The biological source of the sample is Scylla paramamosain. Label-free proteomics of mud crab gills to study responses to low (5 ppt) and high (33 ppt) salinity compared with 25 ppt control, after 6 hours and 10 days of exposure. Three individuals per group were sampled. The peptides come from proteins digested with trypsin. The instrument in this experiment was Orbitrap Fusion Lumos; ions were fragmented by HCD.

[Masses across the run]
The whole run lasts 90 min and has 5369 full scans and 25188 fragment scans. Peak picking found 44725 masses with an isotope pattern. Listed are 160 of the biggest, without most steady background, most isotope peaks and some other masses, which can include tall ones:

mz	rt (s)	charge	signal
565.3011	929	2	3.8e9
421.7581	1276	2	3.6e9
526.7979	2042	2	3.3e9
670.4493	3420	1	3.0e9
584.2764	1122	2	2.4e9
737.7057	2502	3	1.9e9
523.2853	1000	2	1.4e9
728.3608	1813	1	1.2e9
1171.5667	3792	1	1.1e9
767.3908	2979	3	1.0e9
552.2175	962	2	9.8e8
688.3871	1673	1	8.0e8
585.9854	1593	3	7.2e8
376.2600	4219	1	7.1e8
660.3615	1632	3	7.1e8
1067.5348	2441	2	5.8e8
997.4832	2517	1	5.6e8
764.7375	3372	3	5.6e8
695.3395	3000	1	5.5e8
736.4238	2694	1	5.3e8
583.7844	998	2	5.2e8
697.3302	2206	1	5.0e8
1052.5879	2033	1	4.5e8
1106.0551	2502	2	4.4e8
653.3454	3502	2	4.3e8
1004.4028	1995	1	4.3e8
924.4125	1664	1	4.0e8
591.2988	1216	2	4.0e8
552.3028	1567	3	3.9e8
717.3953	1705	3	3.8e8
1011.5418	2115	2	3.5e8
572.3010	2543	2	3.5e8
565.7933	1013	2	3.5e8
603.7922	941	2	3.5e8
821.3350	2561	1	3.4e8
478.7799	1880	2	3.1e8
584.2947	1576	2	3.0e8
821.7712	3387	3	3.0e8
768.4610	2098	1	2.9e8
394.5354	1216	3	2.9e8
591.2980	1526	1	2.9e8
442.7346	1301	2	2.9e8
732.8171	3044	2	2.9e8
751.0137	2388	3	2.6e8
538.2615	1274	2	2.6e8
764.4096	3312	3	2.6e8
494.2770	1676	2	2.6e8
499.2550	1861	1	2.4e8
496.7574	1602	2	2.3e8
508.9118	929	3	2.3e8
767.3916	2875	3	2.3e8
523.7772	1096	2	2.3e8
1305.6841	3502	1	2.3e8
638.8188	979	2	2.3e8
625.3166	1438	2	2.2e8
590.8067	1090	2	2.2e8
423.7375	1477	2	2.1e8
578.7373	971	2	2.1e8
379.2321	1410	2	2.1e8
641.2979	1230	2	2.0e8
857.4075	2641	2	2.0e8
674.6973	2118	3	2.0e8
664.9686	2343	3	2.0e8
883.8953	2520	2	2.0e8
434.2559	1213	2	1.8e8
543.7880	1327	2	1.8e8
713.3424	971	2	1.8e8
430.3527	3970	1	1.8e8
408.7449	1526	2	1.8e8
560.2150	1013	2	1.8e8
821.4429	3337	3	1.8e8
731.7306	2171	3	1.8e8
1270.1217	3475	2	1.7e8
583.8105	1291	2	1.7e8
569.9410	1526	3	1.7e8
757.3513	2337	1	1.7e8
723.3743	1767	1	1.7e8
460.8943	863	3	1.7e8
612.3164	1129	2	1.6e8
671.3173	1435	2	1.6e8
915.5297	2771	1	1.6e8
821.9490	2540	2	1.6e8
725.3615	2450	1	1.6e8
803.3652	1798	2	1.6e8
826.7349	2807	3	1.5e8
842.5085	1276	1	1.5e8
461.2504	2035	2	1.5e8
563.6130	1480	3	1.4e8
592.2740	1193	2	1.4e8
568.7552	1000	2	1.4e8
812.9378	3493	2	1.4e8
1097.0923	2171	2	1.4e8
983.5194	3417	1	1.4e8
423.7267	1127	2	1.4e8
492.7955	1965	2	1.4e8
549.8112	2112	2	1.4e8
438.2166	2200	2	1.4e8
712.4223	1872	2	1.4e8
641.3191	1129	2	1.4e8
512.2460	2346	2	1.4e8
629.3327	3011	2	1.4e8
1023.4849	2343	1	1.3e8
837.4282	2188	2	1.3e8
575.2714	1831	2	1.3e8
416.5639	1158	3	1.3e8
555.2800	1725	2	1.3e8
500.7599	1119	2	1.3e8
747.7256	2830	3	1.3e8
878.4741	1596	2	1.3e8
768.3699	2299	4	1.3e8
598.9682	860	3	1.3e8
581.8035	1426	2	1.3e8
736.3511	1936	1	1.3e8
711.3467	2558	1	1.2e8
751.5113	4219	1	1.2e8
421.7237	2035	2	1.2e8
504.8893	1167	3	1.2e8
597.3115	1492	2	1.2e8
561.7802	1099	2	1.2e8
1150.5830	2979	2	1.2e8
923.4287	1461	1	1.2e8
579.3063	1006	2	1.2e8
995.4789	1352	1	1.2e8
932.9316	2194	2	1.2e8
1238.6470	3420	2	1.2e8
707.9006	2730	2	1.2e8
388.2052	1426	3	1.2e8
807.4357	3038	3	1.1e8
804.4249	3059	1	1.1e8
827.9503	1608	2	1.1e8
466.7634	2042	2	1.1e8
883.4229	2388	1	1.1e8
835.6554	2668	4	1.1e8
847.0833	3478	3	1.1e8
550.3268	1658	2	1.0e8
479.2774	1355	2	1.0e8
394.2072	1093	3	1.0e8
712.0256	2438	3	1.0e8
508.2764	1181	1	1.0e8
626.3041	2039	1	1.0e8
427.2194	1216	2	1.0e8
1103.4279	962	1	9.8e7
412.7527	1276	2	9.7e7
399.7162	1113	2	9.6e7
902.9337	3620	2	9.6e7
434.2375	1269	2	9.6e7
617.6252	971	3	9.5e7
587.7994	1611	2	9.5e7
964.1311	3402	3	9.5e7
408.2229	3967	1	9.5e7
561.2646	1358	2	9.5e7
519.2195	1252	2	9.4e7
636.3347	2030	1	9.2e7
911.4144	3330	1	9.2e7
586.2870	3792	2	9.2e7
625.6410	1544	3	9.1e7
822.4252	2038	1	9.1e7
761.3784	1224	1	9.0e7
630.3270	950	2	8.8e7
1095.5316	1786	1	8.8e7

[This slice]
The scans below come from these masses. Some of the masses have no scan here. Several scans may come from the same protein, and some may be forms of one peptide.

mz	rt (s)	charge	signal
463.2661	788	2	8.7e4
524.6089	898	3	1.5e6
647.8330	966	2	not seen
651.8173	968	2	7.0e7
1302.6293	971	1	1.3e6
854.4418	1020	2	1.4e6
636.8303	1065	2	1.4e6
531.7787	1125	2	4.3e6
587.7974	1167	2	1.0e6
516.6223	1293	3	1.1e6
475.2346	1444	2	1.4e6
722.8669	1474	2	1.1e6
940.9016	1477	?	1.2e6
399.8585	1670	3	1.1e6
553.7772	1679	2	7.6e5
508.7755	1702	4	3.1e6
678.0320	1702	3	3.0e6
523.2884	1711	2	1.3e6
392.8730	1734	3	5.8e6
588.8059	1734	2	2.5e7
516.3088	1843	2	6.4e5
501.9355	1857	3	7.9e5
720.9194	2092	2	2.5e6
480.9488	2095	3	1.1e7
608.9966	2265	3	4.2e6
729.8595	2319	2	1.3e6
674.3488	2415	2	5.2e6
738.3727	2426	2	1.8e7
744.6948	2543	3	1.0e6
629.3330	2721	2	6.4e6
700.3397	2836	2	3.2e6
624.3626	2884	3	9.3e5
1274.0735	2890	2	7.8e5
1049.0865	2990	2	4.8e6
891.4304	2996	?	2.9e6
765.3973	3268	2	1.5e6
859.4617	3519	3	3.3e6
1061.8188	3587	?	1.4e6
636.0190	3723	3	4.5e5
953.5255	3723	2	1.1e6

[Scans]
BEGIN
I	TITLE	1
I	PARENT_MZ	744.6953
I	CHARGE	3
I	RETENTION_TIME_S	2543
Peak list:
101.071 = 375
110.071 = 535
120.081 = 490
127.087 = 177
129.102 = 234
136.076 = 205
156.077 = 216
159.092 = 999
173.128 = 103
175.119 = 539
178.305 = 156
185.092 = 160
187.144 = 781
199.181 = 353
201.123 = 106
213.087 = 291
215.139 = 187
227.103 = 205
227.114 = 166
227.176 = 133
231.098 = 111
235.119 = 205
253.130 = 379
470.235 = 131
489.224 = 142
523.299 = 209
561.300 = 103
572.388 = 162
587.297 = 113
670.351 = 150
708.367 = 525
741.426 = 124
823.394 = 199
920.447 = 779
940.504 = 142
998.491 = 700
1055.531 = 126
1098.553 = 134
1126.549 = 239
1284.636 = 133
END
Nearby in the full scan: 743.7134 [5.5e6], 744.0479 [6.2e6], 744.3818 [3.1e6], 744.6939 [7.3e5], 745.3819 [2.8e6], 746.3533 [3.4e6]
Peak identities: 101.07 imm. Q, 120.08 imm. F, 159.09 imm. W, 173.13 int VT-CO, 175.12 y1, 185.09 int PD-CO, 201.12 int VT, 213.09 int PD, 227.10 int PE, 227.11 b2-NH3, 470.24 b4, 561.30 y5, 670.35 b6, 708.37 y6, 823.39 y7, 920.45 y8, 998.49 b10, 1098.55 a11, 1126.55 b11
Assignment: SRPEVTVGGDQWPDFTVGER (confidence 0.90)

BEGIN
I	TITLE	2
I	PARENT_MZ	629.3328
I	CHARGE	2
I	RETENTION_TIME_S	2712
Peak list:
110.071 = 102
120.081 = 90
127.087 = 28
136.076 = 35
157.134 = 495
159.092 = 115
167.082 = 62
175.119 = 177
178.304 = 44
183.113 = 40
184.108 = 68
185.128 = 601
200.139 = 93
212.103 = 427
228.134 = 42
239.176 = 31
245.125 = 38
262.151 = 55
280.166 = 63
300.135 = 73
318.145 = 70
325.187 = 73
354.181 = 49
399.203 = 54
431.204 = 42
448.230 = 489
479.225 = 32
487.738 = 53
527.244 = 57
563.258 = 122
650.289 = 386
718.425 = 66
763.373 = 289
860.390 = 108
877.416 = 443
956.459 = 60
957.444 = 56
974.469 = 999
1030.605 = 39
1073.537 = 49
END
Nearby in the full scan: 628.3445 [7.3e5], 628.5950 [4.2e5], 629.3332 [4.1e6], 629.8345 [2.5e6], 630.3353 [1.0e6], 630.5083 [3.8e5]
Peak identities: 157.13 a2, 159.09 imm. W, 175.12 y1, 184.11 int PN-CO, 185.13 b2, 200.14 int NI-CO, 212.10 int PN, 228.13 int NI, 245.13 y2-NH3, 262.15 y2, 325.19 int PNI, 431.20 y3-NH3, 448.23 y3, 479.23 y8-NH3^2, 487.74 y8^2, 527.24 int PNISD, 563.26 y4, 650.29 y5, 763.37 y6, 860.39 y7-NH3, 877.42 y7, 956.46 y8-H2O, 957.44 y8-NH3, 974.47 y8, 1073.54 y9
Assignment: ALVPNISDWSR (confidence 0.99)

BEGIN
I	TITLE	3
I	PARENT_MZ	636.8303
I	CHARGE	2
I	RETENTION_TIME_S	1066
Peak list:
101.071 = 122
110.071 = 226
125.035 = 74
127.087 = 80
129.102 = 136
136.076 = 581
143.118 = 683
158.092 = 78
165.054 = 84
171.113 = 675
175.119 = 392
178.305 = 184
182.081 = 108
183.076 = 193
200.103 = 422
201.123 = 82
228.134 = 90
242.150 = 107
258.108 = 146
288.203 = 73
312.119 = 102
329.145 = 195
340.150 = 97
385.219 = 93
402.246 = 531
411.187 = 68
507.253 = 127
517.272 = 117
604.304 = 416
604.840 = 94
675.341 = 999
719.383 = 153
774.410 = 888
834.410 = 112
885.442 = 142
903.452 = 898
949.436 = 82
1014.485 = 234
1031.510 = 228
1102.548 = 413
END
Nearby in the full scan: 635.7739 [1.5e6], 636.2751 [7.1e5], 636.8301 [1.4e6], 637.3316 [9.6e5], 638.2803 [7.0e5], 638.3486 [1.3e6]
Peak identities: 101.07 imm. Q, 143.12 a2, 158.09 y1-NH3, 171.11 b2, 175.12 y1, 200.10 int AQ, 228.13 int NI, 242.15 b3, 258.11 int QE, 288.20 y2, 329.15 int AQE, 385.22 y3-NH3, 402.25 y3, 507.25 y9-H2O^2, 517.27 y4, 604.30 y5, 675.34 y6, 774.41 y7, 885.44 y8-H2O, 903.45 y8, 1014.49 y9-NH3, 1031.51 y9, 1102.55 y10
Assignment: AVAQEVASDNIR (confidence 0.99)

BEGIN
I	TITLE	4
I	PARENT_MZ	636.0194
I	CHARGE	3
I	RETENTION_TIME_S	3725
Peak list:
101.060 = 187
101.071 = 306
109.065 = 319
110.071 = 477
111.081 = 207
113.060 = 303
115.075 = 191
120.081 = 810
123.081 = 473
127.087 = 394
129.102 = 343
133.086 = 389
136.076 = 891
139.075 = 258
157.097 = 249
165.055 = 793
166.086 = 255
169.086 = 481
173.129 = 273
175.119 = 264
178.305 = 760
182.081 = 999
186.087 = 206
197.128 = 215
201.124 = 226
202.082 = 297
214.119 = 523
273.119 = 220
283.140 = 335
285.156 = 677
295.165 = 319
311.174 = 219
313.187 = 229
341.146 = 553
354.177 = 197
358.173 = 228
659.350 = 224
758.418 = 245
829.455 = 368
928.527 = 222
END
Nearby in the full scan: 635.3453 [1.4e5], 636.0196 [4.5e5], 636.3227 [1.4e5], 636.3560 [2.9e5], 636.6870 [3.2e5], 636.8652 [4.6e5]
Peak identities: 101.07 imm. Q, 120.08 imm. F, 129.10 a2, 136.08 imm. Y, 157.10 b2, 182.08 y1, 214.12 int VGG, 273.12 int NSA, 285.16 b3, 295.17 y2, 313.19 int VVN, 659.35 b7, 758.42 b8, 829.46 b9, 928.53 b10
Assignment: VGQIGFGVAVVGGVVNSALY (confidence 0.90)

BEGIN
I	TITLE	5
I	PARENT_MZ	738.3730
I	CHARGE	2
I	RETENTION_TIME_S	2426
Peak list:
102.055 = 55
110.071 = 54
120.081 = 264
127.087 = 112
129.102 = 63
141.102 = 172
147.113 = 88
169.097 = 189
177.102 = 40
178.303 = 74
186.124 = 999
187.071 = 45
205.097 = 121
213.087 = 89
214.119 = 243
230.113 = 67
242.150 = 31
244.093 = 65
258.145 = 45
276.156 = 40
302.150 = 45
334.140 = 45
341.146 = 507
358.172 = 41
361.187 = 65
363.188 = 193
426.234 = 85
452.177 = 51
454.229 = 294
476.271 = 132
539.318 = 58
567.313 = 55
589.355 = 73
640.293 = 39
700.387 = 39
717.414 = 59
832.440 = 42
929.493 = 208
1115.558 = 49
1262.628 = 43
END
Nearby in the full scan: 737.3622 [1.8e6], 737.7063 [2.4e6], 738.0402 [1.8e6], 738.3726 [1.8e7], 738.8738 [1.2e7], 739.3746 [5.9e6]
Peak identities: 102.06 imm. E, 120.08 imm. F, 129.10 y1-H2O, 147.11 y1, 177.10 int FG-CO, 186.12 a2, 187.07 int GE, 205.10 int FG, 213.09 int PD, 214.12 b2, 242.15 int QL, 244.09 int DQ, 258.15 y2-H2O, 276.16 y2, 334.14 int FGE, 341.15 int PDQ, 361.19 b3, 363.19 y3, 454.23 int PDQL, 476.27 y4, 567.31 int PDQLI, 589.36 y5, 700.39 y6-NH3, 717.41 y6, 832.44 y7, 929.49 y8, 1115.56 y10, 1262.63 y11
Assignment: NVFGEPDQLISEK (confidence 0.99)

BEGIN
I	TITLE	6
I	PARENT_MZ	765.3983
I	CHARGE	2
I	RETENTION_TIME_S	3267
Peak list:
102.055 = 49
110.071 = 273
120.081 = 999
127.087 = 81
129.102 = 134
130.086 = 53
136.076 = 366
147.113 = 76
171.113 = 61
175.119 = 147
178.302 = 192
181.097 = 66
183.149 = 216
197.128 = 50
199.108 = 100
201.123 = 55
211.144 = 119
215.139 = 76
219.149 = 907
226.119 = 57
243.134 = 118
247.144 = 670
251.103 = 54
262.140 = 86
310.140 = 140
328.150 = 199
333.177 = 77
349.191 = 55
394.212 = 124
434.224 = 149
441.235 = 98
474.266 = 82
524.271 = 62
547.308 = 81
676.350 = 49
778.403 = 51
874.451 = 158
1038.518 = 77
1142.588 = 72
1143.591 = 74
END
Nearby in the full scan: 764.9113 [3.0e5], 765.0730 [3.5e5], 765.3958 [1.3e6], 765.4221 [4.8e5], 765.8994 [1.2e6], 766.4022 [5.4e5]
Peak identities: 102.06 imm. E, 120.08 imm. F, 129.10 y1-H2O, 130.09 y1-NH3, 136.08 imm. Y, 147.11 y1, 171.11 int PT-CO, 181.10 int PT-H2O, 197.13 int LT-H2O, 199.11 int PT, 215.14 int LT, 219.15 a2, 243.13 int EL, 247.14 b2, 262.14 y2, 310.14 int PTE-H2O, 328.15 int PTE, 333.18 y3, 394.21 b3, 434.22 y4, 441.24 int PTEL, 547.31 y5, 676.35 y6, 874.45 y8
Assignment: FVFVYPTELTADK (confidence 0.99)

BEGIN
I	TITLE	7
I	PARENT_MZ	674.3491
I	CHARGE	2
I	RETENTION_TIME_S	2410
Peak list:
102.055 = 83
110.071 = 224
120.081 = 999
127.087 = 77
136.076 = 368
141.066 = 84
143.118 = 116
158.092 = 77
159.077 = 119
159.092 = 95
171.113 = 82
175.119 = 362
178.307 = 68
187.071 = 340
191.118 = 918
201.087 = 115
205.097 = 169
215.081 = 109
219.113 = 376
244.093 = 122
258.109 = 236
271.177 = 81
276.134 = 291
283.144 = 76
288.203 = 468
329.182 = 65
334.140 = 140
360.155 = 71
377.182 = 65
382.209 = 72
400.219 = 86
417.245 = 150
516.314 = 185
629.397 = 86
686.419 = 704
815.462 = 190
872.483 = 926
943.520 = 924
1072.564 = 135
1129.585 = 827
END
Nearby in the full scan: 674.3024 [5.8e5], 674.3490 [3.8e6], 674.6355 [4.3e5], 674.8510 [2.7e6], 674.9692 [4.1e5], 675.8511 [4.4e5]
Peak identities: 102.06 imm. E, 120.08 imm. F, 143.12 int GL-CO, 158.09 y1-NH3, 159.08 int GE-CO, 171.11 int GL, 175.12 y1, 187.07 int GE, 191.12 a2, 201.09 int EA, 205.10 int FG, 219.11 b2, 244.09 int GEG, 258.11 int GEA, 271.18 y2-NH3, 276.13 b3, 288.20 y2, 334.14 int FGE, 400.22 y3-NH3, 417.25 y3, 516.31 y4, 629.40 y5, 686.42 y6, 815.46 y7, 872.48 y8, 943.52 y9, 1072.56 y10, 1129.59 y11
Assignment: AFGEAGEGLVELR (confidence 0.99)

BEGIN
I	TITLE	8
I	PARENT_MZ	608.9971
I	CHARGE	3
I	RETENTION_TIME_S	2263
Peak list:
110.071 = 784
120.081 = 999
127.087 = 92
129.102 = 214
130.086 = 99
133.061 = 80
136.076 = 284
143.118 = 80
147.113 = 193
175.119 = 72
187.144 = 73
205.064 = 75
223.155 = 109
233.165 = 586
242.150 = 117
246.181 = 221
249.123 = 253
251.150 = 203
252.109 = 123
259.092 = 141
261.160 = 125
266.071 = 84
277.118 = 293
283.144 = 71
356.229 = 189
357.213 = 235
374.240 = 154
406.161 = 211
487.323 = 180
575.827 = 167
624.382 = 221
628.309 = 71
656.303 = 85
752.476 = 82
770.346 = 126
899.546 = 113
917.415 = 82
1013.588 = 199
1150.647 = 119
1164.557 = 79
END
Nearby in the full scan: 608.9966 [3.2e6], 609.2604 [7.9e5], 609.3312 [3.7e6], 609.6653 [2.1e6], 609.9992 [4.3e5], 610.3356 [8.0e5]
Peak identities: none
Assignment: no peptide assigned

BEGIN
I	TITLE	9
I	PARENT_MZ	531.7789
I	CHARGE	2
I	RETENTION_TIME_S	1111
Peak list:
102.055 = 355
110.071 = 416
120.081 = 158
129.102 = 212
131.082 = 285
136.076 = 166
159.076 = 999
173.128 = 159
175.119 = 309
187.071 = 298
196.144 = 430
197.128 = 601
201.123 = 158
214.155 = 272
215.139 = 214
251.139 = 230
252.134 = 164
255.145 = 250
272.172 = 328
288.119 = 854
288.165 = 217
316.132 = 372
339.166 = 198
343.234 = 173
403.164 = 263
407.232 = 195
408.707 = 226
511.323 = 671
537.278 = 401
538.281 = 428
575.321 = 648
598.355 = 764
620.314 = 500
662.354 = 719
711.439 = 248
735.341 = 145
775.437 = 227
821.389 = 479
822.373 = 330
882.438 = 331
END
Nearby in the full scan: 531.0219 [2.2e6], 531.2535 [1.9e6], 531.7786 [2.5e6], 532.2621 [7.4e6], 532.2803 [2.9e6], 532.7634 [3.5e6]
Peak identities: 102.06 imm. E, 129.10 y1-H2O, 131.08 a2, 159.08 b2, 288.12 b3, 288.17 y5^2, 316.13 int PAM[Oxidation], 343.23 y3-CH4SO, 403.16 int SPAM[Oxidation], 407.23 y3, 511.32 y5-CH4SO, 575.32 y5, 598.36 y6-CH4SO, 662.35 y6, 711.44 y7-CH4SO, 775.44 y7
Assignment: TGEISPAM[Oxidation]IK (confidence 0.99)

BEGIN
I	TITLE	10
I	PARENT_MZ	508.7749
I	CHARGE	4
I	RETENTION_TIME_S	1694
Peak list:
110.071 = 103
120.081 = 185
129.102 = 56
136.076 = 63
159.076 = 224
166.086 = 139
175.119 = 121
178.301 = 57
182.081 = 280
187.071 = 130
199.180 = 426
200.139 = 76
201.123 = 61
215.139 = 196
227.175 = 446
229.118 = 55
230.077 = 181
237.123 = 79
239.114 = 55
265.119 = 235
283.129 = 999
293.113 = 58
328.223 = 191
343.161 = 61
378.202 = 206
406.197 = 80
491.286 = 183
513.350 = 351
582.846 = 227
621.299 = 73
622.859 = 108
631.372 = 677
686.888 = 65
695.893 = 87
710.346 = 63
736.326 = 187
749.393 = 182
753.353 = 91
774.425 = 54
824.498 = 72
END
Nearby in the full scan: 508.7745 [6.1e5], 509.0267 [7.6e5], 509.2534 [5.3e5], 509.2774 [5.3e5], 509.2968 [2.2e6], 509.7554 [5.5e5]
Peak identities: 159.08 a2, 175.12 y1, 187.07 b2, 343.16 int LDN, 513.35 y4, 582.85 y10^2, 622.86 y11-NH3^2, 631.37 y11^2, 686.89 y12-H2O^2, 695.89 y12^2, 824.50 y7
Assignment: DALDNIEPPSRPVDKPLR (confidence 0.90)

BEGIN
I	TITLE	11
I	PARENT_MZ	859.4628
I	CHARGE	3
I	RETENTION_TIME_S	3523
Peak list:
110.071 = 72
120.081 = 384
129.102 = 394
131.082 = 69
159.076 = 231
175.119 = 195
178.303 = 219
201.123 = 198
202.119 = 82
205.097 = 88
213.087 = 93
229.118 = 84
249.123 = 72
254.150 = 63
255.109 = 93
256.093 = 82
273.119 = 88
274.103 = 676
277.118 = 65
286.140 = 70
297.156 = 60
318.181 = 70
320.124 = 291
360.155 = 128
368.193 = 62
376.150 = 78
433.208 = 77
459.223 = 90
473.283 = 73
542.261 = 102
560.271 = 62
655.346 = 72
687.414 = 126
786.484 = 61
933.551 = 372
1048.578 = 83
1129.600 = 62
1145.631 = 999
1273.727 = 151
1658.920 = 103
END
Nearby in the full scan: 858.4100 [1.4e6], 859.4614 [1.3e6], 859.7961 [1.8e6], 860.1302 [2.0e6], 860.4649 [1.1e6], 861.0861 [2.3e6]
Peak identities: 120.08 imm. F, 131.08 a2, 159.08 b2, 175.12 y1, 201.12 int SL, 205.10 int GF, 213.09 int PD, 229.12 int DI, 256.09 b3-H2O, 273.12 int GGAS, 274.10 b3, 286.14 int GDI, 318.18 int GFL, 320.12 int DGF, 360.16 int PDF, 433.21 int IDGF, 459.22 int PDFV, 473.28 y4, 560.27 int PDFVT, 687.41 y6, 786.48 y7, 933.55 y8, 1048.58 y9, 1145.63 y10, 1273.73 y11, 1658.92 y16
Assignment: TGDIDGFLVGGASLKPDFVTIINAR (confidence 0.90)

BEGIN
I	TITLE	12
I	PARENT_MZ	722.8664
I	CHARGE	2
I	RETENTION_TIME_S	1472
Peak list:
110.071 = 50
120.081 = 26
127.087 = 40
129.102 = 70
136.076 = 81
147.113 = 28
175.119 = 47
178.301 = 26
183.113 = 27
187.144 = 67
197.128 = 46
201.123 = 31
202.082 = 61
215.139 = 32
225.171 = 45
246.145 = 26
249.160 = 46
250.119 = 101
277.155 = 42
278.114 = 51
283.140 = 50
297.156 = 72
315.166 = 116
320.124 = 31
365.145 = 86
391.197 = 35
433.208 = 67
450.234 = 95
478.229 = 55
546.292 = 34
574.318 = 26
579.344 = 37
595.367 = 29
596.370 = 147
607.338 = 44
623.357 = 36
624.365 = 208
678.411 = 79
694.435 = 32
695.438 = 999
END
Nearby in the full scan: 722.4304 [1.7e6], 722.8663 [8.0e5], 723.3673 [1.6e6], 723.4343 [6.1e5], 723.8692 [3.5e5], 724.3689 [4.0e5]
Peak identities: 129.10 y1-H2O, 147.11 y1, 187.14 a2, 197.13 b2-H2O, 215.14 b2, 574.32 y6
Assignment: LTLNEDNAGAGEIK (confidence 0.60)

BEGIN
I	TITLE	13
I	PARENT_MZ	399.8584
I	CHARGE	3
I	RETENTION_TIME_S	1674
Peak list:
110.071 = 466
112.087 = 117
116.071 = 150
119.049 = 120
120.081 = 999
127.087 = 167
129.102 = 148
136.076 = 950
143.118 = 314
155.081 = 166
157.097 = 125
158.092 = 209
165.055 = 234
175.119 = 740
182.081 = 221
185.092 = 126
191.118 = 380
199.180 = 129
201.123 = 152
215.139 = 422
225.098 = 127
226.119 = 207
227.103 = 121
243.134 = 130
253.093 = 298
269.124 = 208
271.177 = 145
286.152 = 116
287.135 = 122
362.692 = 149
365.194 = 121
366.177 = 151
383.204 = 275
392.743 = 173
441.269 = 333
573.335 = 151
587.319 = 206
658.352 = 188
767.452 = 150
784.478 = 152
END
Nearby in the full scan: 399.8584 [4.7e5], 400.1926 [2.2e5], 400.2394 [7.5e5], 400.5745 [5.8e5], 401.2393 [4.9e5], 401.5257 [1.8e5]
Peak identities: none
Assignment: no peptide assigned

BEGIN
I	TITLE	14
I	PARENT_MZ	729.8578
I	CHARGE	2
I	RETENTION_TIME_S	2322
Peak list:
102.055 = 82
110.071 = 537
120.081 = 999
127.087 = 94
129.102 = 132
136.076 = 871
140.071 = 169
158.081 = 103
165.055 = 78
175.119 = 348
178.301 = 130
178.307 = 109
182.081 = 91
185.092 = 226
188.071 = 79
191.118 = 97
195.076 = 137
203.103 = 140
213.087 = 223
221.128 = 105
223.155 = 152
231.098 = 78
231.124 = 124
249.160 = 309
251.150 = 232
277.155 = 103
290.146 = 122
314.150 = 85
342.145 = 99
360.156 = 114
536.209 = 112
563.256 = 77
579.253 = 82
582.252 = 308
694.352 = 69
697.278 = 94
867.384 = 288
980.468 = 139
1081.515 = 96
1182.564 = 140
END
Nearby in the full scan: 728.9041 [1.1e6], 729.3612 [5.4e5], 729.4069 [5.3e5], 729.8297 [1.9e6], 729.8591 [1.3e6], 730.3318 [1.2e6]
Peak identities: 102.06 imm. E, 136.08 imm. Y, 175.12 y1, 249.16 a2, 277.16 b2, 290.15 y2, 582.25 y4, 697.28 y5, 867.38 y7, 980.47 y8, 1081.52 y9, 1182.56 y10
Assignment: IYTTLGIDYEDR (confidence 0.99)

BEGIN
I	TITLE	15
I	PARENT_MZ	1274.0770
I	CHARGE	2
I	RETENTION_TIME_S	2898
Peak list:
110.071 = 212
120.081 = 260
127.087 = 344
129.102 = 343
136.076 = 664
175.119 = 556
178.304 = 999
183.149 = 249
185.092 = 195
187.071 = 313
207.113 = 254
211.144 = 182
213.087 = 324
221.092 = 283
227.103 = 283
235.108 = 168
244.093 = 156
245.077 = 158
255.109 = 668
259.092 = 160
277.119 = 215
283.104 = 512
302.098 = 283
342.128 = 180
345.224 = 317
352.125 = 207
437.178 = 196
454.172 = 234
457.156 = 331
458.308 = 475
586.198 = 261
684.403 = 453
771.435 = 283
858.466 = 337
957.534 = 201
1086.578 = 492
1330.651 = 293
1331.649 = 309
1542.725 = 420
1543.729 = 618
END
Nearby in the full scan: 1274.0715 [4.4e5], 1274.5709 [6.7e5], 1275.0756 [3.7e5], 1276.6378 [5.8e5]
Peak identities: 136.08 imm. Y, 175.12 y1, 221.09 b2, 244.09 int DAG, 302.10 int GED, 342.13 int PDE, 345.22 y3, 457.16 int PDED, 458.31 y4, 586.20 int PDEDE, 684.40 y6, 771.44 y7, 858.47 y8, 957.53 y9, 1086.58 y10, 1330.65 y12, 1331.65 y12 iso1, 1542.73 y14, 1543.73 y14 iso1
Assignment: YGEDAGDSPLPDEDEVSSPEIGLR (confidence 0.90)

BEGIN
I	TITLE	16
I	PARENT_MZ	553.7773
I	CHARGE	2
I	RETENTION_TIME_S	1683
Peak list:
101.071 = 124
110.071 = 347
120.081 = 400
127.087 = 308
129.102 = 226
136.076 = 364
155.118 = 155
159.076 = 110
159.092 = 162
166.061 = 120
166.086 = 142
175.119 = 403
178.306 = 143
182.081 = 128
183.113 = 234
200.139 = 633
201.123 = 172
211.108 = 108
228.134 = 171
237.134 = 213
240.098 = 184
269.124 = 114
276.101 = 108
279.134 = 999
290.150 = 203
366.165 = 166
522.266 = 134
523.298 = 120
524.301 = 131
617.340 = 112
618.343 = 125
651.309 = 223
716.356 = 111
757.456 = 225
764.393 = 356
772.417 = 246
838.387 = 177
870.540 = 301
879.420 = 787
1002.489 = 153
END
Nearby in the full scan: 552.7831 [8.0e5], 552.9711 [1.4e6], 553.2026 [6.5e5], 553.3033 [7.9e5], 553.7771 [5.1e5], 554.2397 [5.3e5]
Peak identities: 136.08 imm. Y, 182.08 y1, 200.14 a2, 211.11 b2-NH3, 228.13 b2, 366.17 y3, 522.27 y4, 651.31 y5, 764.39 y6, 879.42 y7
Assignment: NLDIERPSY (confidence 0.99)

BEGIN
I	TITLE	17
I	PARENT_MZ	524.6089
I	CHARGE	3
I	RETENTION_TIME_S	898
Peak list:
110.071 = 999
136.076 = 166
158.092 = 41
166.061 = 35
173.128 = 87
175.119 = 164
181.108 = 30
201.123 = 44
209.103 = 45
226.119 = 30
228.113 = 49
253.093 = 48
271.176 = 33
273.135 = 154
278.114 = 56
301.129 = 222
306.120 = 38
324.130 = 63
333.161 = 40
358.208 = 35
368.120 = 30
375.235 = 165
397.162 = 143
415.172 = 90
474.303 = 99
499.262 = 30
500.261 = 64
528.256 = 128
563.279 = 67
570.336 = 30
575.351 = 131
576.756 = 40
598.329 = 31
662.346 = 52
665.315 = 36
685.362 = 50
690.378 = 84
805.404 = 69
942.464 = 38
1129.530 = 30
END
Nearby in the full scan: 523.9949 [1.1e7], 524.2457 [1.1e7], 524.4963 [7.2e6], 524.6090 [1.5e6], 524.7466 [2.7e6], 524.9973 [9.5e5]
Peak identities: 158.09 y1-NH3, 175.12 y1, 273.14 y5-H2O^2, 499.26 b4, 563.28 y5, 570.34 a5, 598.33 b5, 662.35 y6, 685.36 b6
Assignment: LRDNVSPQVAESTR (confidence 0.90)

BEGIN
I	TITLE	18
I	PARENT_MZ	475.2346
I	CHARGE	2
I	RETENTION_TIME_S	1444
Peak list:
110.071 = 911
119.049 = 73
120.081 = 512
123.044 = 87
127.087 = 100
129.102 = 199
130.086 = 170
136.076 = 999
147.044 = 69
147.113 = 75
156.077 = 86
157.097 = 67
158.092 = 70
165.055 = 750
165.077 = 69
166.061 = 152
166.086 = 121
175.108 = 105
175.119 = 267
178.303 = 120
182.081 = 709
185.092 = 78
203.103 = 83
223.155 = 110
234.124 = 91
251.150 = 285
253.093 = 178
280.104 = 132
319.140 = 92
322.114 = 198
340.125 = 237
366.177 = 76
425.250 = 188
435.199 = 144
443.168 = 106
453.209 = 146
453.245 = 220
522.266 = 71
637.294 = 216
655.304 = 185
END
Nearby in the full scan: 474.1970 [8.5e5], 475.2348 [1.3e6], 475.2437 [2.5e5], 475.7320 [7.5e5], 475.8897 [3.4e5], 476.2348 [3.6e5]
Peak identities: none
Assignment: no peptide assigned

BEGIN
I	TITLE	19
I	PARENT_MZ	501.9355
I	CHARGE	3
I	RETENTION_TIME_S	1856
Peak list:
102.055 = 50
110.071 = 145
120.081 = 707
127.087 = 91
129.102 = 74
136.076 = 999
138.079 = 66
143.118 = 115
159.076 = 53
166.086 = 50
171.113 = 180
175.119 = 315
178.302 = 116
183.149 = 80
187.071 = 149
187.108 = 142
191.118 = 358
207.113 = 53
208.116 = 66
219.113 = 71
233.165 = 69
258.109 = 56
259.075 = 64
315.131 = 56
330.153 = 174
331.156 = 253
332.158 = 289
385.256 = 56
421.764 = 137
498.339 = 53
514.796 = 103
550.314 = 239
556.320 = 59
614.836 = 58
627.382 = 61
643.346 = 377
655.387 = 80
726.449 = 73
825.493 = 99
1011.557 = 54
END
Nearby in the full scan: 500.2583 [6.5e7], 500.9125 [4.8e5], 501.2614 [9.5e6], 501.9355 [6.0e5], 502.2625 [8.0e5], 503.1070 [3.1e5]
Peak identities: 102.06 imm. E, 120.08 imm. F, 143.12 int GL-CO, 159.08 int GE-CO, 171.11 int GL, 175.12 y1, 187.07 int GE, 191.12 a2, 219.11 b2, 258.11 int GEA, 315.13 int GEAG, 421.76 y7^2, 514.80 y9^2, 550.31 y10^2, 556.32 y4-NH3, 614.84 y11^2, 643.35 y12^2, 655.39 y5-NH3, 825.49 y7-NH3, 1011.56 y9-NH3
Assignment: AFGEAGEGLVELRR (confidence 0.90)

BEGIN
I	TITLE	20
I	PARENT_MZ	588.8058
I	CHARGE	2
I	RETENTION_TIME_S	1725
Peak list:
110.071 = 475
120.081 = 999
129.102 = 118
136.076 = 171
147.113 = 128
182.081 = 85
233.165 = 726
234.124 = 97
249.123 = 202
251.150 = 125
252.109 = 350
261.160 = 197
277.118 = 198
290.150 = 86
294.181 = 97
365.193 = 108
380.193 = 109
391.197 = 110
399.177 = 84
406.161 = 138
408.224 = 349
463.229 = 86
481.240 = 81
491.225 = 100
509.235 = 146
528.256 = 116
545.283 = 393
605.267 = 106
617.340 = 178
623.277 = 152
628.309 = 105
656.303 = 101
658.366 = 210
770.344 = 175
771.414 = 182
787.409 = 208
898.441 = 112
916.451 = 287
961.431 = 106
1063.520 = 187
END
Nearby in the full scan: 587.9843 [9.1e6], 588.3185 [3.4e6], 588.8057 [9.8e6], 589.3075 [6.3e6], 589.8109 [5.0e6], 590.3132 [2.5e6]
Peak identities: 110.07 imm. H, 120.08 imm. F, 129.10 y1-H2O, 147.11 y1, 233.17 a2, 249.12 int FE-CO, 251.15 int LH, 252.11 int HN, 261.16 b2, 277.12 int FE, 294.18 y2, 365.19 int LHN, 380.19 int ELH, 391.20 y3-NH3, 399.18 int HNF, 406.16 int FEE, 408.22 y3, 509.24 int EELH, 528.26 y4-NH3, 545.28 y4, 658.37 y5, 787.41 y6, 898.44 y7-H2O, 916.45 y7, 1063.52 y8
Assignment: IFEELHNFK (confidence 0.99)

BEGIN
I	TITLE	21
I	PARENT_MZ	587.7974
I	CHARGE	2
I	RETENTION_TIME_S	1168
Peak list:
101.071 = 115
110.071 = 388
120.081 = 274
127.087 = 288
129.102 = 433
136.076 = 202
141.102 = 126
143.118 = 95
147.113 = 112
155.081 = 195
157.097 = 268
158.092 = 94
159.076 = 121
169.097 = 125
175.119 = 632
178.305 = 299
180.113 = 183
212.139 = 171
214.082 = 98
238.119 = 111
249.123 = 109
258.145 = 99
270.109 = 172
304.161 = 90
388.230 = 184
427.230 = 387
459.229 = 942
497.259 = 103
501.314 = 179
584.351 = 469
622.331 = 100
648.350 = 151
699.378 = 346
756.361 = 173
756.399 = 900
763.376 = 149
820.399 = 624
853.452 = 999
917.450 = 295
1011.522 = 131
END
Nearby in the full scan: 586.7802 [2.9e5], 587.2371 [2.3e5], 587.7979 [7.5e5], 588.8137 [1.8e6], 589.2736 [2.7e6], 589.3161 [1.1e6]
Peak identities: 129.10 a2, 157.10 b2, 158.09 y1-NH3, 175.12 y1, 258.15 b3, 270.11 int PGD, 388.23 y3, 427.23 y8-CH4SO^2, 459.23 y8^2, 501.31 y4, 584.35 y5-CH4SO, 648.35 y5, 699.38 y6-CH4SO, 756.40 y7-CH4SO, 763.38 y6, 820.40 y7, 853.45 y8-CH4SO, 917.45 y8, 1011.52 y10-CH4SO
Assignment: VGTPGDM[Oxidation]INVR (confidence 0.99)

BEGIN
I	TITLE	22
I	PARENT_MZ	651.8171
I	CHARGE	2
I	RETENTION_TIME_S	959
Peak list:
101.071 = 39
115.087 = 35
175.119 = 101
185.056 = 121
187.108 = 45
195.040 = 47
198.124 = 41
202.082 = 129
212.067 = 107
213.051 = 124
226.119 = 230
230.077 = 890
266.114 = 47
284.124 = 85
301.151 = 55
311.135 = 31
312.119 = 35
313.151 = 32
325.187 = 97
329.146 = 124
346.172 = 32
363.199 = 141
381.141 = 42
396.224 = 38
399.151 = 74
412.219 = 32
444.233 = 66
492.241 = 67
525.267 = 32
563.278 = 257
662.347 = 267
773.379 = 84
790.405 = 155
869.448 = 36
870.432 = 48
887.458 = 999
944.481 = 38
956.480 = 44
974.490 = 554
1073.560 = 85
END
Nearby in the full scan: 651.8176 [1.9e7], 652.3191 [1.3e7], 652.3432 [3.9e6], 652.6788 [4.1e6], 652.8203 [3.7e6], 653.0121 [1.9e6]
Compared with scan 17, this peptide measures about 269.19 Da lighter. The peaks in common include that scan's y1, y5 and y6. Shifted by that mass: that scan's b4 to 230.08 (b2 here), b5 to 329.15 (b3 here).
Peak identities: 101.07 imm. Q, 175.12 y1, 187.11 int VS, 198.12 int PQ-CO, 202.08 a2, 212.07 b2-H2O, 213.05 b2-NH3, 226.12 int PQ, 230.08 b2, 301.15 a3, 311.14 b3-H2O, 312.12 b3-NH3, 313.15 int SPQ, 325.19 int PQV, 329.15 b3, 346.17 y3-NH3, 363.20 y3, 396.22 int PQVA, 399.15 b4-NH3, 412.22 int VSPQ, 444.23 y8^2, 492.24 y4, 525.27 int PQVAE, 563.28 y5, 662.35 y6, 773.38 y7-NH3, 790.41 y7, 869.45 y8-H2O, 870.43 y8-NH3, 887.46 y8, 956.48 y9-H2O, 974.49 y9, 1073.56 y10
Assignment: DNVSPQVAESTR (confidence 0.99)

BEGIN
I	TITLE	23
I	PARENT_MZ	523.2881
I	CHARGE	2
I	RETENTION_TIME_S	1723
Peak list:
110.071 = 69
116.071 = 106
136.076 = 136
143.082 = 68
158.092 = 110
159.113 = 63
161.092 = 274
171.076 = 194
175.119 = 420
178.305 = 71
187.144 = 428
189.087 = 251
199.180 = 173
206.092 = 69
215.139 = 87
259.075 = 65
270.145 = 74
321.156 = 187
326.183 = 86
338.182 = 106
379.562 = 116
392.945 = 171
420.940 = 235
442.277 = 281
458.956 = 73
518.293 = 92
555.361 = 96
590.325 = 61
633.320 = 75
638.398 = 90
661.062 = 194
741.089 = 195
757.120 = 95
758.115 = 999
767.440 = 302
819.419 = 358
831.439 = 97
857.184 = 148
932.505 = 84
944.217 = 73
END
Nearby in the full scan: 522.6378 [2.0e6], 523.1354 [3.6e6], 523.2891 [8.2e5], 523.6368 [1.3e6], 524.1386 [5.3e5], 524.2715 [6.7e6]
Peak identities: 158.09 y1-NH3, 175.12 y1, 187.14 a2, 215.14 b2, 442.28 y4, 555.36 y5, 638.40 y6-CH4SO, 767.44 y7-CH4SO, 831.44 y7
Assignment: TIEM[Oxidation]IPLGR (confidence 0.99)

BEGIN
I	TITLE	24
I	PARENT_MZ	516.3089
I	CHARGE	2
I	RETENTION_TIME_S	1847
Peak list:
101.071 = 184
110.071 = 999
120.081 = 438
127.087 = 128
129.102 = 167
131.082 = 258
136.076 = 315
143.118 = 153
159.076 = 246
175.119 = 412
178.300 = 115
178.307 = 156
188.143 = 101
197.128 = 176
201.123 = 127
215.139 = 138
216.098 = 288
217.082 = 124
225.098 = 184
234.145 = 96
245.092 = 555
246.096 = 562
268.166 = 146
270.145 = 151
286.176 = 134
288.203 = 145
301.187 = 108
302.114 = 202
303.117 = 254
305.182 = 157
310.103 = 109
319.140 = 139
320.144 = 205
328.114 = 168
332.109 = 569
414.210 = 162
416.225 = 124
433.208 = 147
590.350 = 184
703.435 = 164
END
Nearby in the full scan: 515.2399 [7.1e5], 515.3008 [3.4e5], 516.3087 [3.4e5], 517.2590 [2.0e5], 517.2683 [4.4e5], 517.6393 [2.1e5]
Peak identities: 129.10 y1-H2O, 131.08 a2, 159.08 b2, 216.10 b3, 234.15 y2, 305.18 y3, 590.35 y6, 703.44 y7
Assignment: SAGLIATIASK (confidence 0.99)

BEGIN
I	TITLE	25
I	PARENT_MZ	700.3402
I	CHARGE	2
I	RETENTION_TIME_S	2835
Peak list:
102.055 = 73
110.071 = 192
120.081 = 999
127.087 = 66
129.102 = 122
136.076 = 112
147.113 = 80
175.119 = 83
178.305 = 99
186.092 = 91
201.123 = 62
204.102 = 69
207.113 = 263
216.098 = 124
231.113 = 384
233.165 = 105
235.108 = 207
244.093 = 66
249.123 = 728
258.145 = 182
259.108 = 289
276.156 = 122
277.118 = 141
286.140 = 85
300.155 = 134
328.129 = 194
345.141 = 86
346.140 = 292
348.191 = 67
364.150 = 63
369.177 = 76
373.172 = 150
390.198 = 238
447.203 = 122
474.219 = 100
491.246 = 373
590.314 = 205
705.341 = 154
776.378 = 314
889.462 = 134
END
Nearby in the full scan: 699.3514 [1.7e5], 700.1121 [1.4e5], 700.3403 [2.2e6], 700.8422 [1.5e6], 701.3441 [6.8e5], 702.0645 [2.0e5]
Peak identities: 102.06 a1, 120.08 imm. F, 129.10 y1-H2O, 147.11 y1, 201.12 int VT, 207.11 int FS-CO, 216.10 int TN, 235.11 int FS, 244.09 int NE, 249.12 a2, 258.15 y2-H2O, 259.11 b2-H2O, 276.16 y2, 277.12 b2, 286.14 int ADV, 300.16 int IAD, 345.14 int TNE, 346.14 b3-H2O, 348.19 int SFI, 364.15 b3, 373.17 y3-NH3, 390.20 y3, 474.22 y4-NH3, 491.25 y4, 590.31 y5, 705.34 y6, 776.38 y7, 889.46 y8
Assignment: EFSFIADVTNEK (confidence 0.99)

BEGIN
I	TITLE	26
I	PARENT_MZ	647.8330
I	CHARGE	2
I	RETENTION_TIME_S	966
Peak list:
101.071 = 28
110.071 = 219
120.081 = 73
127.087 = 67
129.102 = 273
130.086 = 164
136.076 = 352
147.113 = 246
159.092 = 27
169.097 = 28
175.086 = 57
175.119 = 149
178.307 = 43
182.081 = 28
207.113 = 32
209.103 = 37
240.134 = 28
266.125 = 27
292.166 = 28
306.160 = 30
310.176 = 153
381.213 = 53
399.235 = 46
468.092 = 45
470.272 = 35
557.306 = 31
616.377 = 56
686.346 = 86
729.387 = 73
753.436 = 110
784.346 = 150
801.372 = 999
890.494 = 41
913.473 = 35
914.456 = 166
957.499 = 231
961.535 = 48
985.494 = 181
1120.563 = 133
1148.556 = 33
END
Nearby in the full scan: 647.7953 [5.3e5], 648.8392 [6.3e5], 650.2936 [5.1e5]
Peak identities: 129.10 y1-H2O, 130.09 y1-NH3, 136.08 imm. Y, 147.11 y1, 292.17 y2-H2O, 310.18 y2, 381.21 y3, 399.24 b3, 470.27 b4, 557.31 b5, 686.35 b6, 784.35 b7-NH3, 801.37 b7, 914.46 b8, 957.50 a9, 985.49 b9, 1120.56 a10, 1148.56 b10
Assignment: RIEASEDIAYK (confidence 0.99)

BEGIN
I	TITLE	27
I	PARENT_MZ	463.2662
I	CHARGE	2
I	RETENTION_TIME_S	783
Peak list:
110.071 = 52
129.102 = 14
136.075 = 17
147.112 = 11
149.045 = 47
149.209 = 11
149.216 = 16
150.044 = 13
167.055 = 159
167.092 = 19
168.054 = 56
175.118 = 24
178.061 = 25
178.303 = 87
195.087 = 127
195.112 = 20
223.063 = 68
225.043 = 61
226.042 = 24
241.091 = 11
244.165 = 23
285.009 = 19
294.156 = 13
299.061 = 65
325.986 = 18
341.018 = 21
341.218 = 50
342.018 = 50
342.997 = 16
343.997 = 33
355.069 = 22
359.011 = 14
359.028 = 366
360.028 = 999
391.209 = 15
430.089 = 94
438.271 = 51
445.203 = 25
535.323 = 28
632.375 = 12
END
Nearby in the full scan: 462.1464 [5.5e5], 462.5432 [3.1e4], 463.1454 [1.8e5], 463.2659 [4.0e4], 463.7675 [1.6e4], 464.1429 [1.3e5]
Peak identities: 110.07 imm. H, 129.10 y1-H2O, 147.11 y1, 167.09 a2, 195.09 b2, 244.17 y2, 294.16 b3, 341.22 y3, 391.21 b4, 438.27 y4, 535.32 y5, 632.38 y6
Assignment: GHVPPPPPK (confidence 0.90)

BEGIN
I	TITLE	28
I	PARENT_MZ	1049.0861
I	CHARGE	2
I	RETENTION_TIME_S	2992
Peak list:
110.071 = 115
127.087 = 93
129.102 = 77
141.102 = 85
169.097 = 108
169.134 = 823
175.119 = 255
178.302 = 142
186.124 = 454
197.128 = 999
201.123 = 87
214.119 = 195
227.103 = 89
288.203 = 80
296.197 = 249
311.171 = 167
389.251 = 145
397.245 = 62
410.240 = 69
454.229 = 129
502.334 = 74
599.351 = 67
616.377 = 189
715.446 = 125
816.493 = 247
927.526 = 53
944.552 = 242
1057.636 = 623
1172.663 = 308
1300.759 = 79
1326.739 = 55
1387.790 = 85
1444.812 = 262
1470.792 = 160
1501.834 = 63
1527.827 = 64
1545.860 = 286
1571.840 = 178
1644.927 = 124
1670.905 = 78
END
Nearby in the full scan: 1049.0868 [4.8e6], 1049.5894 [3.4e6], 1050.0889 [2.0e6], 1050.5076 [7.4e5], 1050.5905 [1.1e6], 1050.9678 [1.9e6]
Peak identities: none
Assignment: no reliable match

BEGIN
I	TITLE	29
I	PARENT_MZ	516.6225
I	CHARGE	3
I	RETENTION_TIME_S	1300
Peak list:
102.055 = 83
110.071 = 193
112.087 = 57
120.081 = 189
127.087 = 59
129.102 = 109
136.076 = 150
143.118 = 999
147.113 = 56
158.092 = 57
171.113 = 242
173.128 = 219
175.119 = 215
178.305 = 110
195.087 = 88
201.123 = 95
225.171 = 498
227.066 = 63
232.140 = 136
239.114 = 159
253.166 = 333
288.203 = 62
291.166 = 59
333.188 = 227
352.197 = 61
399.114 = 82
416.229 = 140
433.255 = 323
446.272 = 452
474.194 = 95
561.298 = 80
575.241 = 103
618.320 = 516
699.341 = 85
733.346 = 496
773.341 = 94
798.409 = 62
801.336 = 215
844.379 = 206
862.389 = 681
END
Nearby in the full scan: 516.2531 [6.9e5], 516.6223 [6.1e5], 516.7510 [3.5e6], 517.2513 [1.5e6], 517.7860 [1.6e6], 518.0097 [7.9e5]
Peak identities: 110.07 imm. H, 129.10 y1-H2O, 147.11 y1, 195.09 y4-NH3^2, 239.11 b2, 291.17 y3, 352.20 b3, 699.34 y7, 798.41 y8
Assignment: THISIVVVGHVDSGK (confidence 0.90)

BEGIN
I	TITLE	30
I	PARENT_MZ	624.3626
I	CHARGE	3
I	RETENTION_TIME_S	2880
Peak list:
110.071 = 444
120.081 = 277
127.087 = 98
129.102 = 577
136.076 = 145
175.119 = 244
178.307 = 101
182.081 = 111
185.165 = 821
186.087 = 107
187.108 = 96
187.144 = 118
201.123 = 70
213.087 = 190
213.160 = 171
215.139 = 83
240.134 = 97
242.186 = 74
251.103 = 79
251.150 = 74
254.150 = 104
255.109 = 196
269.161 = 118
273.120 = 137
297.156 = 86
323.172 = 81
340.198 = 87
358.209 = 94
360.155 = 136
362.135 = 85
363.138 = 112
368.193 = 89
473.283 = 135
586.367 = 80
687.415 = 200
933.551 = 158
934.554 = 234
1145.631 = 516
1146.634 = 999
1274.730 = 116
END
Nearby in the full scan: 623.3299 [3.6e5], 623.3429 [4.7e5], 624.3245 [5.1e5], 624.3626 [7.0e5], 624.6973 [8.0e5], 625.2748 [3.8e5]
Against scan 11, this peptide measures about 705.30 Da lighter. Recurring here: that scan's y1, y4, y6, y8 and y10.
Peak identities: 120.08 imm. F, 175.12 y1, 185.17 a2, 186.09 int GGA, 213.16 b2, 242.19 a3, 273.12 int GGAS, 360.16 int PDF, 473.28 y4, 586.37 y5, 687.42 y6, 933.55 y8, 1145.63 y10
Assignment: LVGGASLKPDFVTIINAR (confidence 0.90)

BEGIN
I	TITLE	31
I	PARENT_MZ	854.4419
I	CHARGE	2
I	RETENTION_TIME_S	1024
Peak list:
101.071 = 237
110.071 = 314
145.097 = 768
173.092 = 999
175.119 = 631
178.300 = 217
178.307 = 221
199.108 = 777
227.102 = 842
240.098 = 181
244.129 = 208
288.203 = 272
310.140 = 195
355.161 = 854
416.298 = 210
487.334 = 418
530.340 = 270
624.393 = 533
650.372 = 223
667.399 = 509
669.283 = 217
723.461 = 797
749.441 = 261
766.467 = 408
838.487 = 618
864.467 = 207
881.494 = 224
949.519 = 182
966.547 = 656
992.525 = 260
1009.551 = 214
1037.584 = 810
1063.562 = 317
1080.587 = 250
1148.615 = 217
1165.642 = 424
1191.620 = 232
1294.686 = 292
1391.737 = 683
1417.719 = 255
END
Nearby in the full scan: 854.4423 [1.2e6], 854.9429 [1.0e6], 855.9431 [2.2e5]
Peak identities: none
Assignment: none found

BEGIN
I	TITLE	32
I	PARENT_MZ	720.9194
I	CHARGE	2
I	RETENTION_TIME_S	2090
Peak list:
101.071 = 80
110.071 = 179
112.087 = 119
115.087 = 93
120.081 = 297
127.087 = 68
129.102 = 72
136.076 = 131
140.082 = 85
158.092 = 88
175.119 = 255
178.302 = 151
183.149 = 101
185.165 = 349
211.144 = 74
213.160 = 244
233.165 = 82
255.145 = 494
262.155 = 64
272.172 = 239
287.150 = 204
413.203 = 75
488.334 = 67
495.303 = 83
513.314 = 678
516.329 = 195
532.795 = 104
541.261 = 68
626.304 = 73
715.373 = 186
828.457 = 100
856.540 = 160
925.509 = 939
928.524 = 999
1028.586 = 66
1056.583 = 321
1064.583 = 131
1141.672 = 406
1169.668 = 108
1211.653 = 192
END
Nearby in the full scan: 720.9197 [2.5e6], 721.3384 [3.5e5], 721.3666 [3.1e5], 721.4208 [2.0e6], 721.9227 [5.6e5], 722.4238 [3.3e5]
Peak identities: 101.07 imm. Q, 112.09 imm. R-NH3, 120.08 imm. F, 158.09 y1-NH3, 175.12 y1, 183.15 int PI-CO, 185.17 a2, 211.14 int PI, 213.16 b2, 255.15 y2-NH3, 272.17 y2, 413.20 int PISD, 488.33 a4, 495.30 y4-H2O, 513.31 y4, 516.33 b4, 532.80 y9-NH3^2, 541.26 int PISDQ, 715.37 y6, 828.46 y7, 925.51 y8, 928.52 b8, 1028.59 a9, 1056.58 b9, 1064.58 y9-NH3, 1141.67 a10, 1169.67 b10, 1211.65 y10-NH3
Assignment: VLFRPISDQLPR (confidence 0.99)

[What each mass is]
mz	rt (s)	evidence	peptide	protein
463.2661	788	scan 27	GHVPPPPPK	Galectin (A0AAW0T3N2)
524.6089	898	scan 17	LRDNVSPQVAESTR	Triosephosphate isomerase (A0A1L5YRA2)
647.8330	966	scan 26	RIEASEDIAYK	Prohibitin (A0AAW0UET0)
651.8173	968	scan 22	DNVSPQVAESTR	Triosephosphate isomerase (A0A1L5YRA2)
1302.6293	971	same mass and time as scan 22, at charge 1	DNVSPQVAESTR	Triosephosphate isomerase (A0A1L5YRA2)
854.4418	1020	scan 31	not assigned	-
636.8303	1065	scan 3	AVAQEVASDNIR	Dehydrogenase/reductase SDR family member 4 (A0AAW0SPR3)
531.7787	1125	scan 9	TGEISPAM[Oxidation]IK	Triosephosphate isomerase (A0A1L5YRA2)
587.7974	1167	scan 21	VGTPGDM[Oxidation]INVR	Mitochondrial dicarboxylate carrier (A0AAW0V5S9)
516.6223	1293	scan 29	THISIVVVGHVDSGK	Elongation factor 1-alpha (I6UGH0)
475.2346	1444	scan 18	not assigned	-
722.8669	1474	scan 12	LTLNEDNAGAGEIK (uncertain)	Galectin (A0AAW0T3N2), if the peptide is right
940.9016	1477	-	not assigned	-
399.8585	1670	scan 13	not assigned	-
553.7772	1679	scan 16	NLDIERPSY	Tubulin alpha chain (A0AAW0T2R9)
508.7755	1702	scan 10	DALDNIEPPSRPVDKPLR	Elongation factor 1-alpha (I6UGH0)
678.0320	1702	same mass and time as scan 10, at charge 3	DALDNIEPPSRPVDKPLR	Elongation factor 1-alpha (I6UGH0)
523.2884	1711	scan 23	TIEM[Oxidation]IPLGR	Dehydrogenase/reductase SDR family member 4 (A0AAW0SPR3)
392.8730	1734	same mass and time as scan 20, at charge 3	IFEELHNFK	Tyrosinase copper-binding domain-containing protein (A0AAW0T6A2)
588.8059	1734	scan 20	IFEELHNFK	Tyrosinase copper-binding domain-containing protein (A0AAW0T6A2)
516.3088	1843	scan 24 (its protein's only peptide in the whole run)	SAGLIATIASK	Uncharacterized protein (A0AAW0SNL7) (rests on one peptide)
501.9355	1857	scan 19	AFGEAGEGLVELRR	Prohibitin (A0AAW0UET0)
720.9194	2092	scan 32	VLFRPISDQLPR	Prohibitin (A0AAW0UET0)
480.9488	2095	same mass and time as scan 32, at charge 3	VLFRPISDQLPR	Prohibitin (A0AAW0UET0)
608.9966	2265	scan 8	not assigned	-
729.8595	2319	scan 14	IYTTLGIDYEDR	Prohibitin (A0AAW0UET0)
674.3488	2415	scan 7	AFGEAGEGLVELR	Prohibitin (A0AAW0UET0)
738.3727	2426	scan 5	NVFGEPDQLISEK	Triosephosphate isomerase (A0A1L5YRA2)
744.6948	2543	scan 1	SRPEVTVGGDQWPDFTVGER	Galectin (A0AAW0T3N2)
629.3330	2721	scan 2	ALVPNISDWSR	Triosephosphate isomerase (A0A1L5YRA2)
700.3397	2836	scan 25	EFSFIADVTNEK	Tyrosinase copper-binding domain-containing protein (A0AAW0T6A2)
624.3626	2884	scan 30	LVGGASLKPDFVTIINAR	Triosephosphate isomerase (A0A1L5YRA2)
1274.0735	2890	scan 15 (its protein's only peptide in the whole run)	YGEDAGDSPLPDEDEVSSPEIGLR	Nidogen (A0AAW0V3S5) (rests on one peptide)
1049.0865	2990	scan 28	not assigned	-
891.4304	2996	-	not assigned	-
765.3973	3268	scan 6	FVFVYPTELTADK	Galectin (A0AAW0T3N2)
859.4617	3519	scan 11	TGDIDGFLVGGASLKPDFVTIINAR	Triosephosphate isomerase (A0A1L5YRA2)
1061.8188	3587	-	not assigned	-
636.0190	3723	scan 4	VGQIGFGVAVVGGVVNSALY	Prohibitin (A0AAW0UET0)
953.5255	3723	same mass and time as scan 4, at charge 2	VGQIGFGVAVVGGVVNSALY	Prohibitin (A0AAW0UET0)

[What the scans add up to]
- Scans 1, 6 and 27: 3 peptides of Galectin (O3P69_018574, A0AAW0T3N2). These scans cover residues 260-281 and 347-366 of its 440 residues. Scan 12 may belong here too.
- Scans 2, 5, 9, 11, 17, 22 and 30: 7 peptides of Triosephosphate isomerase (A0A1L5YRA2). These scans cover residues 75-84, 100-112, 149-159, 192-205 and 223-247 of its 248 residues.
- Scans 3 and 23: 2 peptides of Dehydrogenase/reductase SDR family member 4 (O3P69_009962, A0AAW0SPR3). These scans cover residues 197-208 and 235-243 of its 280 residues.
- Scans 4, 7, 14, 19, 26 and 32: 6 peptides of Prohibitin (O3P69_003783, A0AAW0UET0). These scans cover residues 12-31, 97-120 and 230-253 of its 275 residues.
- Scans 10 and 29: 2 peptides of Elongation factor 1-alpha (O3P69_014896, I6UGH0). These scans cover residues 6-20 and 230-247 of its 461 residues.
- Scans 20 and 25: 2 peptides of Tyrosinase copper-binding domain-containing protein (O3P69_015327, A0AAW0T6A2). These scans cover residues 482-493 and 656-664 of its 674 residues.